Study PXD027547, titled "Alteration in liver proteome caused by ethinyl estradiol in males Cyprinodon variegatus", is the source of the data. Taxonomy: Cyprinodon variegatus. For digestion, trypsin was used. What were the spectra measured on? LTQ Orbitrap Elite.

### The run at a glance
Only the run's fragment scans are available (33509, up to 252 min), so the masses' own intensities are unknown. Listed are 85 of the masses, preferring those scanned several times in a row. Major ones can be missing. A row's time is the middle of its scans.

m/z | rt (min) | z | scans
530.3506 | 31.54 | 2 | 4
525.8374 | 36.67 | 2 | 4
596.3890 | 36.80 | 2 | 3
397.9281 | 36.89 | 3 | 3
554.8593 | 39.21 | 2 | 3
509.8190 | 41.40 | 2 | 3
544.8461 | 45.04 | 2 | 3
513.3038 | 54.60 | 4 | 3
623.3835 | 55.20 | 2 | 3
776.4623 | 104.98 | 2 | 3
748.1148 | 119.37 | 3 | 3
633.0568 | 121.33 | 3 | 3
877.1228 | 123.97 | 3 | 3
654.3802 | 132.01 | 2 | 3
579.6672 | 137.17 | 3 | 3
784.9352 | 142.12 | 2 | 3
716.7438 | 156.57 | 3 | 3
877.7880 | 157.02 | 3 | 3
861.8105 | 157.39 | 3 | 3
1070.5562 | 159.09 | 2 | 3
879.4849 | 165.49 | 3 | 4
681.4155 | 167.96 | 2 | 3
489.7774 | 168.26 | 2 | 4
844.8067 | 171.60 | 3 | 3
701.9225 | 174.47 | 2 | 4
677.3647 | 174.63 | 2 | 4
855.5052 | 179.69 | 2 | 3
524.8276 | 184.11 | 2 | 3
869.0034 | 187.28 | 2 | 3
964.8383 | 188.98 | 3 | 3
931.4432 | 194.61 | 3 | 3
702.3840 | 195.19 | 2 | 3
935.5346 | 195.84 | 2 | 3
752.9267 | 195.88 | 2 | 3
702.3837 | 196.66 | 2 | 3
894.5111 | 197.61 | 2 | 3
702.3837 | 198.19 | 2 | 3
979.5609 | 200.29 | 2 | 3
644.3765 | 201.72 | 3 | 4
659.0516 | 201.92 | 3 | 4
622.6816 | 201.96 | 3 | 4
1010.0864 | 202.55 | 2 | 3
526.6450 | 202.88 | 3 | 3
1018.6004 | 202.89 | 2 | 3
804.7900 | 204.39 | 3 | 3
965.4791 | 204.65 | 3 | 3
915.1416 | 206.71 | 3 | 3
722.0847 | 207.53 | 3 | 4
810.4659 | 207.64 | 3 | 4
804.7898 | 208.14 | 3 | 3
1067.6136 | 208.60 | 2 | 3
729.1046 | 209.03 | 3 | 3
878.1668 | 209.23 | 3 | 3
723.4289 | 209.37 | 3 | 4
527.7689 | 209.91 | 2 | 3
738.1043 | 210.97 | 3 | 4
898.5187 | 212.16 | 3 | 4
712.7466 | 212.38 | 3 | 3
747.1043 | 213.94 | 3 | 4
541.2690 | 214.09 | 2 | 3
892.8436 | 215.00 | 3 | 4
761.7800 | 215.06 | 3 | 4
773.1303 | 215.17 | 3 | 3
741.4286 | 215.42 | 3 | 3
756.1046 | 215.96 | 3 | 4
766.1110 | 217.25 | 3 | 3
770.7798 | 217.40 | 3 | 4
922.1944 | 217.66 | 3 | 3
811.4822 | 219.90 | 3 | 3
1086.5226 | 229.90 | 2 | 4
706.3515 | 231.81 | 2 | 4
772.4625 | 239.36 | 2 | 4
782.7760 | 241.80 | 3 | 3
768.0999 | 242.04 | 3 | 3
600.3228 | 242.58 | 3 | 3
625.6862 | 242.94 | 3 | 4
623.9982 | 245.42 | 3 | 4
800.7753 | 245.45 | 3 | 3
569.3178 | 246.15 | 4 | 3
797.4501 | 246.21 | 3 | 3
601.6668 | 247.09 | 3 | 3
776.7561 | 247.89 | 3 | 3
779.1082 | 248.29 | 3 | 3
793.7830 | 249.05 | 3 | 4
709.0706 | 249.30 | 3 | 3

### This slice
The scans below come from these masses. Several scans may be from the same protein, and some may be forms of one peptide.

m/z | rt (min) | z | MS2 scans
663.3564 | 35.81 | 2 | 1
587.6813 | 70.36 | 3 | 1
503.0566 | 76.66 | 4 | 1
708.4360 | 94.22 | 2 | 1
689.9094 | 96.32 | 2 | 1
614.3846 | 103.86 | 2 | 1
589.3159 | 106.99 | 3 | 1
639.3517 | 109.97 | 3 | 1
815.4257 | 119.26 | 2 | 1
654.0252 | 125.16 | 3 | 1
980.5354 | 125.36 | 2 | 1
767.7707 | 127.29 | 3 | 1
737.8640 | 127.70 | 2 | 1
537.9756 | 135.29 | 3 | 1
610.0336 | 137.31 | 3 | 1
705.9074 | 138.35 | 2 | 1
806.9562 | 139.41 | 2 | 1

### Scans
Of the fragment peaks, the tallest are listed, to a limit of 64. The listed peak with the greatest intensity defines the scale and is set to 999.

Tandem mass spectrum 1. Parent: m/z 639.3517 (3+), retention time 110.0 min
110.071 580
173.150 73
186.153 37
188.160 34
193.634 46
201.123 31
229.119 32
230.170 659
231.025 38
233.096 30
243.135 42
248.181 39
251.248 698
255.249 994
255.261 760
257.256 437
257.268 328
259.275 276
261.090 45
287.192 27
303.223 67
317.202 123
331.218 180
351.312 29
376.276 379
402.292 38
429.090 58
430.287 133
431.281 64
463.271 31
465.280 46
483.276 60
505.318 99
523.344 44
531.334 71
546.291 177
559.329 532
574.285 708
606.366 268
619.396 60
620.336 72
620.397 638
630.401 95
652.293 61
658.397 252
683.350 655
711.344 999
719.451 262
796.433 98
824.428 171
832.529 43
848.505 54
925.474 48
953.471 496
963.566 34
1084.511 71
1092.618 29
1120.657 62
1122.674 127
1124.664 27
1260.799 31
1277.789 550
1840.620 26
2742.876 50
Sequences that fit:
1. [TMT6plex]-SPC[Carbamidomethyl]HIEMILTEK[TMT6plex] (0.99)
Fragment matches:
- H immonium, 110.071
- intact tag, 230.170
- b1, 317.202
- y1, 376.276
- y2, 505.318
- a3, 546.291
- b3, 574.285
- y3, 606.366
- a4, 683.350
- b4, 711.344
- y4, 719.451
- a5, 796.433
- b5, 824.428
- y5, 832.529
- a6, 925.474
- b6, 953.471
- y6, 963.566
- b7, 1084.511
- y7, 1092.618

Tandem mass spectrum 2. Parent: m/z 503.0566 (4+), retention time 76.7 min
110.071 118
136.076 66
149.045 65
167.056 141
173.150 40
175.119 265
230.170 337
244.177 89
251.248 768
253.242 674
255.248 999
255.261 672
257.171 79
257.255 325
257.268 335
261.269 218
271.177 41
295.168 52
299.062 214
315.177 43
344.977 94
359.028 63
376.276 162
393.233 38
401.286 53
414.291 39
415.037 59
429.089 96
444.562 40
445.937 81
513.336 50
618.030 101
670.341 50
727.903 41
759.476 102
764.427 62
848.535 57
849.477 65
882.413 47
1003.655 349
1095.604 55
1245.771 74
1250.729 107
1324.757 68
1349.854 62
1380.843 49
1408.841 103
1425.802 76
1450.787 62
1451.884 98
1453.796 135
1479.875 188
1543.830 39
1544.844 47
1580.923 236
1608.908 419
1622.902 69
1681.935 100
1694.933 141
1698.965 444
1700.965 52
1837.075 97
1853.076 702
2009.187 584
Sequences that fit:
1. [TMT6plex]-GK[TMT6plex]DK[TMT6plex]EYAEIIR (0.90)
Fragment matches:
- Y immonium, 136.076
- y1, 175.119
- intact tag, 230.170
- y2-17, 271.177
- y3, 401.286
- b3, 759.476
- y6, 764.427
- b5, 1245.771
- y8, 1250.729
- a6, 1380.843
- b6, 1408.841
- a7, 1451.884
- b7, 1479.875
- a8, 1580.923
- b8, 1608.908
- precursor, 2009.187

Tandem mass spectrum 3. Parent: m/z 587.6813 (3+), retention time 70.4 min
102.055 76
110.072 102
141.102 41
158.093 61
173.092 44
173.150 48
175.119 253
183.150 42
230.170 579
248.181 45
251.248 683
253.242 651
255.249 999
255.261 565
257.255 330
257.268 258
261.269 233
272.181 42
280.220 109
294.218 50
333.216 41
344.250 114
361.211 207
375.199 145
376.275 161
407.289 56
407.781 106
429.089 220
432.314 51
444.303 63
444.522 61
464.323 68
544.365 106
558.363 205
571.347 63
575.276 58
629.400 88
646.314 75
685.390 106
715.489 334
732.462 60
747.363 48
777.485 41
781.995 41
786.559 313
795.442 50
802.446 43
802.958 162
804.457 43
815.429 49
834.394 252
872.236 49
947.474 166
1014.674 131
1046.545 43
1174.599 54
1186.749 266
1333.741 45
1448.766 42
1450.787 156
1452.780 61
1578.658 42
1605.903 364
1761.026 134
Sequences that fit:
1. [TMT6plex]-K[TMT6plex]QVLSTAAEAER (0.99)
Fragment matches:
- E immonium, 102.055
- y1-17, 158.093
- y1, 175.119
- intact tag, 230.170
- b1^2+, 294.218
- y3, 375.199
- b3^2+, 407.781
- b4^2+, 464.323
- b6^2+, 558.363
- y5, 575.276
- b8^2+, 629.400
- y6, 646.314
- b2, 715.489
- y7, 747.363
- a3, 786.559
- y8, 834.394
- y9, 947.474
- b5, 1014.674
- y10, 1046.545
- y11, 1174.599
- b7, 1186.749
- precursor, 1761.026

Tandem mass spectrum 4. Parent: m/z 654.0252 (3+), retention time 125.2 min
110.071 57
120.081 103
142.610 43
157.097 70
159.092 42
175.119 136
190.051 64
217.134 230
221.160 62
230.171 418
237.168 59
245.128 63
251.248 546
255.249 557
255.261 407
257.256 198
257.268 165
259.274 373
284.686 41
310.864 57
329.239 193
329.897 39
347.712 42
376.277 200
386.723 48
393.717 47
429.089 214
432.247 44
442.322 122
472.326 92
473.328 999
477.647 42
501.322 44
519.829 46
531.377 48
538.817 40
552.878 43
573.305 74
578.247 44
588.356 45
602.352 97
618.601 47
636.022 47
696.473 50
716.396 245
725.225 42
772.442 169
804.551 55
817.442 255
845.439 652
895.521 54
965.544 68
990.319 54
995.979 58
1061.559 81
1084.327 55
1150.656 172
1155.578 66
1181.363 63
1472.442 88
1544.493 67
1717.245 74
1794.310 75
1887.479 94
Sequences that fit:
1. [TMT6plex]-VLC[Carbamidomethyl]GGEPFVPSDPK[TMT6plex] (0.99)
Fragment matches:
- F immonium, 120.081
- intact tag, 230.171
- y2^2+, 237.168
- b1, 329.239
- y1, 376.277
- y5^2+, 386.723
- b2, 442.322
- y2, 473.328
- y3, 588.356
- b3, 602.352
- b5, 716.396
- y5, 772.442
- a6, 817.442
- b6, 845.439

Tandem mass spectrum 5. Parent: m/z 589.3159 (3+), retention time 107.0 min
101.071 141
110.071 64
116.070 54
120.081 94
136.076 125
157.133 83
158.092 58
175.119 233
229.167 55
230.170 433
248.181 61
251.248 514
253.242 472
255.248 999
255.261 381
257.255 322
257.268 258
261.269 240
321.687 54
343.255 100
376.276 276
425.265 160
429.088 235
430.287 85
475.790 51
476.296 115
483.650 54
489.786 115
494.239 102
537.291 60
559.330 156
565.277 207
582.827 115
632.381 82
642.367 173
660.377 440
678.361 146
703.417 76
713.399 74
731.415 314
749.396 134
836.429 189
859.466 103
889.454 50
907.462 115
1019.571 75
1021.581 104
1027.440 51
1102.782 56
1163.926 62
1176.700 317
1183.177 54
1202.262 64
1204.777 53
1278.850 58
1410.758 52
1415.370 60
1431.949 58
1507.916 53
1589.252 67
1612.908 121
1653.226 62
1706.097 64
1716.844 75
Sequences that fit:
1. [TMT6plex]-LSETAQASAIATSMR (0.99)
Fragment matches:
- Q immonium, 101.071
- y1-17, 158.092
- y1, 175.119
- intact tag, 230.170
- b1, 343.255
- b2, 430.287
- y4, 494.239
- b3, 559.330
- y5, 565.277
- a4, 632.381
- b4-18, 642.367
- b4, 660.377
- y6, 678.361
- a5, 703.417
- b5-18, 713.399
- b5, 731.415
- y7, 749.396
- y8, 836.429
- b6, 859.466
- y9-18, 889.454
- y9, 907.462

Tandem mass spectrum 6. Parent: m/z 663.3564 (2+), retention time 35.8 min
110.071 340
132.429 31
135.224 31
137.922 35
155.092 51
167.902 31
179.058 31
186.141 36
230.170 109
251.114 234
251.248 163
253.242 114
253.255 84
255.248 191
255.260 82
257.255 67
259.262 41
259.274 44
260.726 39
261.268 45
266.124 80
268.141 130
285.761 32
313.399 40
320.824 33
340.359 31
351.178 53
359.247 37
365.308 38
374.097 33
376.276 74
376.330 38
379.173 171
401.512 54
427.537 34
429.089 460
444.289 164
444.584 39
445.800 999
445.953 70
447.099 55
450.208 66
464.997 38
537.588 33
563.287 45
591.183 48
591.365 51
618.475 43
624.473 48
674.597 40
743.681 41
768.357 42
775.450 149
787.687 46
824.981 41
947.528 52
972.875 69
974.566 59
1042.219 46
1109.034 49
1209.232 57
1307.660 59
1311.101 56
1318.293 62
Sequences that fit:
1. [Acetyl]-AHQATPSSQK[TMT6plex] (0.99)
Fragment matches:
- H immonium, 110.071
- intact tag, 230.170
- b2, 251.114
- a3, 351.178
- y1-17, 359.247
- y1, 376.276
- b3, 379.173
- b4, 450.208
- y3, 591.365
- y5, 775.450
- y7, 947.528

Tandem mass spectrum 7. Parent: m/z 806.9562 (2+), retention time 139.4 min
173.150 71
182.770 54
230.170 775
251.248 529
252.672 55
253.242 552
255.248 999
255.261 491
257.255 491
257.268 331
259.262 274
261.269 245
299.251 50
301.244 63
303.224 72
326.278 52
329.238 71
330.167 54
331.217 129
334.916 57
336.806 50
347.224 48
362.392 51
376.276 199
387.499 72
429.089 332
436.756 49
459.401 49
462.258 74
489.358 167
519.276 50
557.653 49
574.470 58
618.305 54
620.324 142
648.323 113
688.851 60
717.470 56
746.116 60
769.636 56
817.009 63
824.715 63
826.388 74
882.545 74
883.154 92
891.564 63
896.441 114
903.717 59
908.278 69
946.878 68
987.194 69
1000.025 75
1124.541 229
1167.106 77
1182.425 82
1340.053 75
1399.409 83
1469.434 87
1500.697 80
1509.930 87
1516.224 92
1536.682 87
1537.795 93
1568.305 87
Sequences that fit:
1. [TMT6plex]-TMGEFTLDIK[TMT6plex] (0.90)
Fragment matches:
- intact tag, 230.170
- a1, 303.224
- b1, 331.217
- y1, 376.276
- b2, 462.258
- y2, 489.358
- b3, 519.276
- a4, 620.324
- b4, 648.323
- y4, 717.470
- b6, 896.441
- b8, 1124.541

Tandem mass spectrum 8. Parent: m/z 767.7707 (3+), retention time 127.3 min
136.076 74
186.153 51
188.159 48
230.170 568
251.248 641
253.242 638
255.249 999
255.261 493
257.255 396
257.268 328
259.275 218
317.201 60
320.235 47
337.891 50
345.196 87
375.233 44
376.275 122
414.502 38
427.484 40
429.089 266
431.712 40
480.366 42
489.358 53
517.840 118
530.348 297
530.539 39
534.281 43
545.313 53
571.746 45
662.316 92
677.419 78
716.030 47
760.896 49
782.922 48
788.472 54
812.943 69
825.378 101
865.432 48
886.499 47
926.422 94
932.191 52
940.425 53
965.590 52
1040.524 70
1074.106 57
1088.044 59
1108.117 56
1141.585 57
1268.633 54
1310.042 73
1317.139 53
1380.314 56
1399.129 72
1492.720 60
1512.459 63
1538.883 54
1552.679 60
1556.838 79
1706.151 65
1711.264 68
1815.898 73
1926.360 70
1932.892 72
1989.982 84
Sequences that fit:
1. [TMT6plex]-SESEYTILDK[TMT6plex]FPGK[TMT6plex] (0.90)
Fragment matches:
- Y immonium, 136.076
- intact tag, 230.170
- b1, 317.201
- y1, 376.275
- y5^2+, 517.840
- y3, 530.348
- b4, 662.316
- y4, 677.419
- b10^2+, 812.943
- b5, 825.378
- b6, 926.422

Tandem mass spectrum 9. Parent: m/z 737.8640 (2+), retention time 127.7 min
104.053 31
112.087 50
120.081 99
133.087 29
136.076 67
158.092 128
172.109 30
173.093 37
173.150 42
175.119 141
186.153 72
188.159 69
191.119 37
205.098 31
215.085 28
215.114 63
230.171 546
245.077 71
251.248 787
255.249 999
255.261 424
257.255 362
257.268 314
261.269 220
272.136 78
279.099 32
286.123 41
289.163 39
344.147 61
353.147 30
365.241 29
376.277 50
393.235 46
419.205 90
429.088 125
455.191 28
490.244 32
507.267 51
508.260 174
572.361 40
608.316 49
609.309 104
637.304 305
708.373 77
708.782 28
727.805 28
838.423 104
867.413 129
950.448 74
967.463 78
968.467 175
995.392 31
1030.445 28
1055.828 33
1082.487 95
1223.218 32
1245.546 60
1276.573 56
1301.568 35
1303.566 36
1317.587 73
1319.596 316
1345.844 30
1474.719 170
Sequences that fit:
1. [TMT6plex]-YDEVMTAFGGR (0.99)
Fragment matches:
- M immonium, 104.053
- R-17 immonium, 112.087
- F immonium, 120.081
- Y immonium, 136.076
- y1-17, 158.092
- y1, 175.119
- y2-17, 215.114
- intact tag, 230.171
- y3-17, 272.136
- y3, 289.163
- int(DEV), 344.147
- a1, 365.241
- b1, 393.235
- y4-17, 419.205
- y5, 507.267
- b2, 508.260
- y6, 608.316
- a3, 609.309
- b3, 637.304
- y8, 838.423
- b5, 867.413
- b6-18, 950.448
- y9, 967.463
- b6, 968.467
- y10, 1082.487
- precursor, 1474.719

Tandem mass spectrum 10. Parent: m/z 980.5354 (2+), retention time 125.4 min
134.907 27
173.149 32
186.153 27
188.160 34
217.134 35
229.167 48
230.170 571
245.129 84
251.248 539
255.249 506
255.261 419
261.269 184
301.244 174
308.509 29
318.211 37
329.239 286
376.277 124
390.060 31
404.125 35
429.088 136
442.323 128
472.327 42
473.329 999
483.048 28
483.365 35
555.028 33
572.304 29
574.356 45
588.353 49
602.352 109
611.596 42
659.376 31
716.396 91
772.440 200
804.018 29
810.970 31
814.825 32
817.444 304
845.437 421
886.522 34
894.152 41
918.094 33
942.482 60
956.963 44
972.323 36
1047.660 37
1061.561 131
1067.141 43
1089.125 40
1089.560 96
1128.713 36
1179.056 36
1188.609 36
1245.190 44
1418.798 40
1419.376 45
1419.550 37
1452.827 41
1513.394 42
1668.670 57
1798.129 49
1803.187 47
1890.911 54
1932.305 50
The same neutral mass as scan 4, in a different charge state and at about the same time. Shared peaks include that scan's b2, b3, b5, b6, y1, y2, y3 and y5.
Sequences that fit:
1. [TMT6plex]-VLC[Carbamidomethyl]GGEPFVPSDPK[TMT6plex] (0.99)
Fragment matches:
- intact tag, 230.170
- a1, 301.244
- b1, 329.239
- y1, 376.277
- int(C[Carbamidomethyl]GGE), 404.125
- b2, 442.323
- y2, 473.329
- a3, 574.356
- y3, 588.353
- b3, 602.352
- b4, 659.376
- b5, 716.396
- y5, 772.440
- a6, 817.444
- b6, 845.437
- b7, 942.482
- a8, 1061.561
- b8, 1089.560

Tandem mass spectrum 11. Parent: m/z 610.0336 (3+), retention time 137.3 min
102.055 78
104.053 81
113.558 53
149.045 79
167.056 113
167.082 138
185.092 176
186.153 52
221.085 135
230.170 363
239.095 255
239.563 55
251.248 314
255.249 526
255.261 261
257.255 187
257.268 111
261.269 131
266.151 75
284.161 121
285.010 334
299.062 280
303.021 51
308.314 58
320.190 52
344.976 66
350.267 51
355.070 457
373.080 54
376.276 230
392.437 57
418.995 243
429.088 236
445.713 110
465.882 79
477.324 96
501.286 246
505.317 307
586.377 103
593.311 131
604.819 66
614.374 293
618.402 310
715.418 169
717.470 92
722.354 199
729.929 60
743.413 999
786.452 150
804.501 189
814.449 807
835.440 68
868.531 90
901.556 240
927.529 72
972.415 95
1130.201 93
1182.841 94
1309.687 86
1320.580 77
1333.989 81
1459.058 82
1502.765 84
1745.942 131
Sequences that fit:
1. [TMT6plex]-PSSLEAIPSVIEK[TMT6plex] (0.99)
Fragment matches:
- E immonium, 102.055
- intact tag, 230.170
- int(PSV-18), 266.151
- int(PSV), 284.161
- y1, 376.276
- b3, 501.286
- y2, 505.317
- a4, 586.377
- b4, 614.374
- y3, 618.402
- a5, 715.418
- y4, 717.470
- b5, 743.413
- a6, 786.452
- y5, 804.501
- b6, 814.449
- y6, 901.556
- b7, 927.529

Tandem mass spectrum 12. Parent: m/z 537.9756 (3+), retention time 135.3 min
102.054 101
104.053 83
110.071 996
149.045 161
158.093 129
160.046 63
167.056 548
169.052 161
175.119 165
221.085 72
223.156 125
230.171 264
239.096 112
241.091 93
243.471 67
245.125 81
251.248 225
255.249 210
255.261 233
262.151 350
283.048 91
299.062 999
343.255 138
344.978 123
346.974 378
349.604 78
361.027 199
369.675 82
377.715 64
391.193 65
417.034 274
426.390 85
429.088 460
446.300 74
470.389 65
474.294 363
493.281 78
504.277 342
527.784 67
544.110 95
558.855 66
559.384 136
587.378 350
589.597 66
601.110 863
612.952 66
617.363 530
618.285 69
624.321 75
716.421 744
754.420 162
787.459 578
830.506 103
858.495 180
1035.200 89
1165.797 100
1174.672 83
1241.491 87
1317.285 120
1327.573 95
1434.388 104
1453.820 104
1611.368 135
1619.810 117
Sequences that fit:
1. [TMT6plex]-IMIEAAHLIESR (0.99)
Fragment matches:
- E immonium, 102.054
- M immonium, 104.053
- H immonium, 110.071
- y1-17, 158.093
- y1, 175.119
- intact tag, 230.171
- y2-17, 245.125
- y2, 262.151
- b1, 343.255
- y6^2+, 377.715
- y3, 391.193
- a2, 446.300
- b2, 474.294
- y4, 504.277
- a3, 559.384
- b3, 587.378
- y5, 617.363
- b4, 716.421
- y6, 754.420
- b5, 787.459
- a6, 830.506
- b6, 858.495

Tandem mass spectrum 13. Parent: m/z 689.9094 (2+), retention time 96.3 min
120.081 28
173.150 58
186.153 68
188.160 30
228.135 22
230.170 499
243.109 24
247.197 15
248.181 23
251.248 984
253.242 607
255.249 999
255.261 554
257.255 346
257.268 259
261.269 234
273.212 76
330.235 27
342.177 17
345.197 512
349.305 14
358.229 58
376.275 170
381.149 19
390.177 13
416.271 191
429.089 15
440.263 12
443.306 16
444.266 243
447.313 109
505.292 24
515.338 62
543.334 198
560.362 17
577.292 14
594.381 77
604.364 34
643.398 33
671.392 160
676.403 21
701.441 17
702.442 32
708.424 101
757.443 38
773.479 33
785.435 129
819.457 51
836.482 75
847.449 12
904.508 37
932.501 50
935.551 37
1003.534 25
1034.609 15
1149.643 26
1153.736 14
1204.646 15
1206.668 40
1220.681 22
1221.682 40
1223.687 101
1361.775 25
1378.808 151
Sequences that fit:
1. [TMT6plex]-DVVQNFAK[TMT6plex] (0.99)
Fragment matches:
- F immonium, 120.081
- intact tag, 230.170
- int(VQN), 342.177
- b1, 345.197
- y1, 376.275
- int(QNF), 390.177
- a2, 416.271
- b2, 444.266
- y2, 447.313
- a3, 515.338
- b3, 543.334
- y3, 594.381
- a4, 643.398
- b4, 671.392
- y4, 708.424
- a5, 757.443
- b5, 785.435
- y5-17, 819.457
- y5, 836.482
- a6, 904.508
- b6, 932.501
- y6, 935.551
- b7, 1003.534
- precursor, 1378.808

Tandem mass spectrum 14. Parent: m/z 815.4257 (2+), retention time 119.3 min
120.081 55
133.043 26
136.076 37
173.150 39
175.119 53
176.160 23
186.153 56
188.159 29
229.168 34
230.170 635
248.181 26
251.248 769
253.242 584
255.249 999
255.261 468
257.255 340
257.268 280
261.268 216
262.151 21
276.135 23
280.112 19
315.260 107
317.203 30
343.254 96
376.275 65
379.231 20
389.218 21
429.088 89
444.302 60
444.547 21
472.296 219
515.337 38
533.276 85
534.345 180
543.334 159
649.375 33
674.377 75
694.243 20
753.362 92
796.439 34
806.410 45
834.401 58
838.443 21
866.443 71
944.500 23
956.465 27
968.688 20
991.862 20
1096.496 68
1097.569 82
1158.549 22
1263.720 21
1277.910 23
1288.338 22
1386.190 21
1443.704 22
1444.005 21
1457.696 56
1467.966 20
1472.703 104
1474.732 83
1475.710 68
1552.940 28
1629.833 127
Sequences that fit:
1. [TMT6plex]-LEAMC[Carbamidomethyl]FDGTK[TMT6plex] (0.99)
Fragment matches:
- F immonium, 120.081
- C(cam) immonium, 133.043
- intact tag, 230.170
- a1, 315.260
- b1, 343.254
- y1, 376.275
- a2, 444.302
- b2, 472.296
- a3, 515.337
- y3, 534.345
- b3, 543.334
- y4, 649.375
- b4, 674.377
- y5, 796.439
- precursor-18^2+, 806.410
- b5, 834.401
- y6, 956.465
- b7, 1096.496
- y8, 1158.549
- precursor, 1629.833

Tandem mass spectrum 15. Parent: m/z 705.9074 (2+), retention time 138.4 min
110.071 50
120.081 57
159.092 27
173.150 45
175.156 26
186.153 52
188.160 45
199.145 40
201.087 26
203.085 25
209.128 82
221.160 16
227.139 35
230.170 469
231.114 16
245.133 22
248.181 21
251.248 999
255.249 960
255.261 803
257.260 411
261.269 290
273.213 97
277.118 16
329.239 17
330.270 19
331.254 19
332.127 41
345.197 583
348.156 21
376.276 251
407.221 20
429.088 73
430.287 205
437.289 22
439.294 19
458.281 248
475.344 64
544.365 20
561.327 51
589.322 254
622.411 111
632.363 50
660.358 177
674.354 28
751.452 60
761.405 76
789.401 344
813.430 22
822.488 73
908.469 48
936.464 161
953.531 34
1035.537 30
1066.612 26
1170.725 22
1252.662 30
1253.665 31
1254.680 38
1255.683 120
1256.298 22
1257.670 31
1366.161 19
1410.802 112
Sequences that fit:
1. [TMT6plex]-DIMAEFVK[TMT6plex] (0.99)
Fragment matches:
- F immonium, 120.081
- intact tag, 230.170
- int(MAE), 332.127
- b1, 345.197
- int(AEF), 348.156
- y1, 376.276
- a2, 430.287
- b2, 458.281
- y2, 475.344
- a3, 561.327
- b3, 589.322
- y3, 622.411
- a4, 632.363
- b4, 660.358
- y4, 751.452
- a5, 761.405
- b5, 789.401
- y5, 822.488
- a6, 908.469
- b6, 936.464
- y6, 953.531
- b7, 1035.537
- y7, 1066.612
- precursor, 1410.802

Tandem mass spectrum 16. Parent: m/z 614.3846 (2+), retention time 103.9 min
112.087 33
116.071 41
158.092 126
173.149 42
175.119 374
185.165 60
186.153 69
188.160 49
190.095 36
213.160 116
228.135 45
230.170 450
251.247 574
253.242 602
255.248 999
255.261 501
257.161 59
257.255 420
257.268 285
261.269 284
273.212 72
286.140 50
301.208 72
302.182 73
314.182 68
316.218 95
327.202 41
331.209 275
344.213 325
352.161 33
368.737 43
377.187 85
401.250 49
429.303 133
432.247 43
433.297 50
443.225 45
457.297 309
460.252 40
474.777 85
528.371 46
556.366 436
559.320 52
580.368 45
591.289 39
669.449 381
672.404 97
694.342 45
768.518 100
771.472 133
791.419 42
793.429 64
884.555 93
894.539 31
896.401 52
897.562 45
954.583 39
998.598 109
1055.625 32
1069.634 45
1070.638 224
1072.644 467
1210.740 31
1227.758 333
Sequences that fit:
1. [TMT6plex]-NIVLVEGVR (0.99)
Fragment matches:
- R-17 immonium, 112.087
- y1-17, 158.092
- y1, 175.119
- intact tag, 230.170
- y2-17, 257.161
- int(VEG), 286.140
- y3-17, 314.182
- a1, 316.218
- y3, 331.209
- b1, 344.213
- a2, 429.303
- y4-17, 443.225
- b2, 457.297
- y4, 460.252
- a3, 528.371
- b3, 556.366
- y5, 559.320
- b4, 669.449
- y6, 672.404
- b5, 768.518
- y7, 771.472
- y8, 884.555
- b6, 897.562
- b7, 954.583
- precursor, 1227.758

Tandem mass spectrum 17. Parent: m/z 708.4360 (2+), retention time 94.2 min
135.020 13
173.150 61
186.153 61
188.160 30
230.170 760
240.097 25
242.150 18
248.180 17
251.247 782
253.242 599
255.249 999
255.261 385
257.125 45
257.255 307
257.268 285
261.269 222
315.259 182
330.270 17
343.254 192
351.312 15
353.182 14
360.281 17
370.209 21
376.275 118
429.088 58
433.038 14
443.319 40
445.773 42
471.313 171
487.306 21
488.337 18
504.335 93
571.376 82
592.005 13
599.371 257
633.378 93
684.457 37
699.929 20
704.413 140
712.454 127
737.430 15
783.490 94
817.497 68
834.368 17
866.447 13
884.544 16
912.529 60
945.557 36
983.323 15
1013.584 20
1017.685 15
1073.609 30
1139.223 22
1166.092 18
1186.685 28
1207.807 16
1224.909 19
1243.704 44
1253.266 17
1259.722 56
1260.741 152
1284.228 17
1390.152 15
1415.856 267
Sequences that fit:
1. [TMT6plex]-LQQLAEQK[TMT6plex] (0.99)
Fragment matches:
- intact tag, 230.170
- a1, 315.259
- b1, 343.254
- int(QQL), 370.209
- y1, 376.275
- a2, 443.319
- b2, 471.313
- y2-17, 487.306
- y2, 504.335
- a3, 571.376
- b3, 599.371
- y3, 633.378
- a4, 684.457
- y4, 704.413
- b4, 712.454
- b5, 783.490
- y5, 817.497
- a6, 884.544
- b6, 912.529
- y6, 945.557
- y7, 1073.609
- precursor, 1415.856

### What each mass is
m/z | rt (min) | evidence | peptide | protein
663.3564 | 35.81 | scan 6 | [Acetyl]-AHQATPSSQK[TMT6plex] | E2 ubiquitin-conjugating enzyme (A0A3Q2GMV4)
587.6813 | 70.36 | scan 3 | [TMT6plex]-K[TMT6plex]QVLSTAAEAER | E2 ubiquitin-conjugating enzyme (A0A3Q2GMV4)
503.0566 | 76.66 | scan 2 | [TMT6plex]-GK[TMT6plex]DK[TMT6plex]EYAEIIR | E2 ubiquitin-conjugating enzyme (A0A3Q2GMV4)
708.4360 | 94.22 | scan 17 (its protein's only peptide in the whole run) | [TMT6plex]-LQQLAEQK[TMT6plex] | UDP-N-acetylglucosamine pyrophosphorylase 1 (A0A3Q2FRL6) (rests on one peptide)
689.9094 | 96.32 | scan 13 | [TMT6plex]-DVVQNFAK[TMT6plex] | Coactosin-like protein (A0A3Q2E1B5)
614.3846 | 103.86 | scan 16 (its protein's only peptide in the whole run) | [TMT6plex]-NIVLVEGVR | Hydroxyacyl-CoA dehydrogenase trifunctional multienzyme complex subunit beta (A0A3Q2DRC6) (rests on one peptide)
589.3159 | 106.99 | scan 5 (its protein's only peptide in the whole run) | [TMT6plex]-LSETAQASAIATSMR | EIF6 (rests on one peptide)
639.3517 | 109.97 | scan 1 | [TMT6plex]-SPC[Carbamidomethyl]HIEMILTEK[TMT6plex] | Large ribosomal subunit protein uL22 (A0A3Q2DDY3)
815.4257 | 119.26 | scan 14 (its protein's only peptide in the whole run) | [TMT6plex]-LEAMC[Carbamidomethyl]FDGTK[TMT6plex] | Eukaryotic translation initiation factor 4C (A0A3Q2D5P8) (rests on one peptide)
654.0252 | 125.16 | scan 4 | [TMT6plex]-VLC[Carbamidomethyl]GGEPFVPSDPK[TMT6plex] | Aldehyde dehydrogenase 9 family, member A1b (A0A3Q2CZ46)
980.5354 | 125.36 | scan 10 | [TMT6plex]-VLC[Carbamidomethyl]GGEPFVPSDPK[TMT6plex] | Aldehyde dehydrogenase 9 family, member A1b (A0A3Q2CZ46)
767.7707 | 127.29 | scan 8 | [TMT6plex]-SESEYTILDK[TMT6plex]FPGK[TMT6plex] | isoleucine--tRNA ligase (A0A3Q2DK28)
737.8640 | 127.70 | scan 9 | [TMT6plex]-YDEVMTAFGGR | 2-hydroxyacyl-CoA lyase 1 (A0A3Q2E3F3)
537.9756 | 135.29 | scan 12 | [TMT6plex]-IMIEAAHLIESR | Aldehyde dehydrogenase 9 family, member A1b (A0A3Q2CZ46)
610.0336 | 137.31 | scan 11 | [TMT6plex]-PSSLEAIPSVIEK[TMT6plex] | 2-hydroxyacyl-CoA lyase 1 (A0A3Q2E3F3)
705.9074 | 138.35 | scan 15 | [TMT6plex]-DIMAEFVK[TMT6plex] | Aldehyde dehydrogenase 9 family, member A1b (A0A3Q2CZ46)
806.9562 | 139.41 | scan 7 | [TMT6plex]-TMGEFTLDIK[TMT6plex] | ATP-binding cassette sub-family E member 1 (A0A3Q2D450)

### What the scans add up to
- Scans 2, 3 and 6: 3 peptides of E2 ubiquitin-conjugating enzyme (A0A3Q2GMV4). These scans cover residues 4-13 and 158-180 of its 262 residues.
- Scans 4, 10, 12 and 15: 3 peptides of Aldehyde dehydrogenase 9 family, member A1b (A0A3Q2CZ46). These scans cover residues 95-106, 318-325 and 372-385 of its 513 residues.
- Scans 9 and 11: 2 peptides of 2-hydroxyacyl-CoA lyase 1 (A0A3Q2E3F3). These scans cover residues 144-156 and 521-531 of its 581 residues.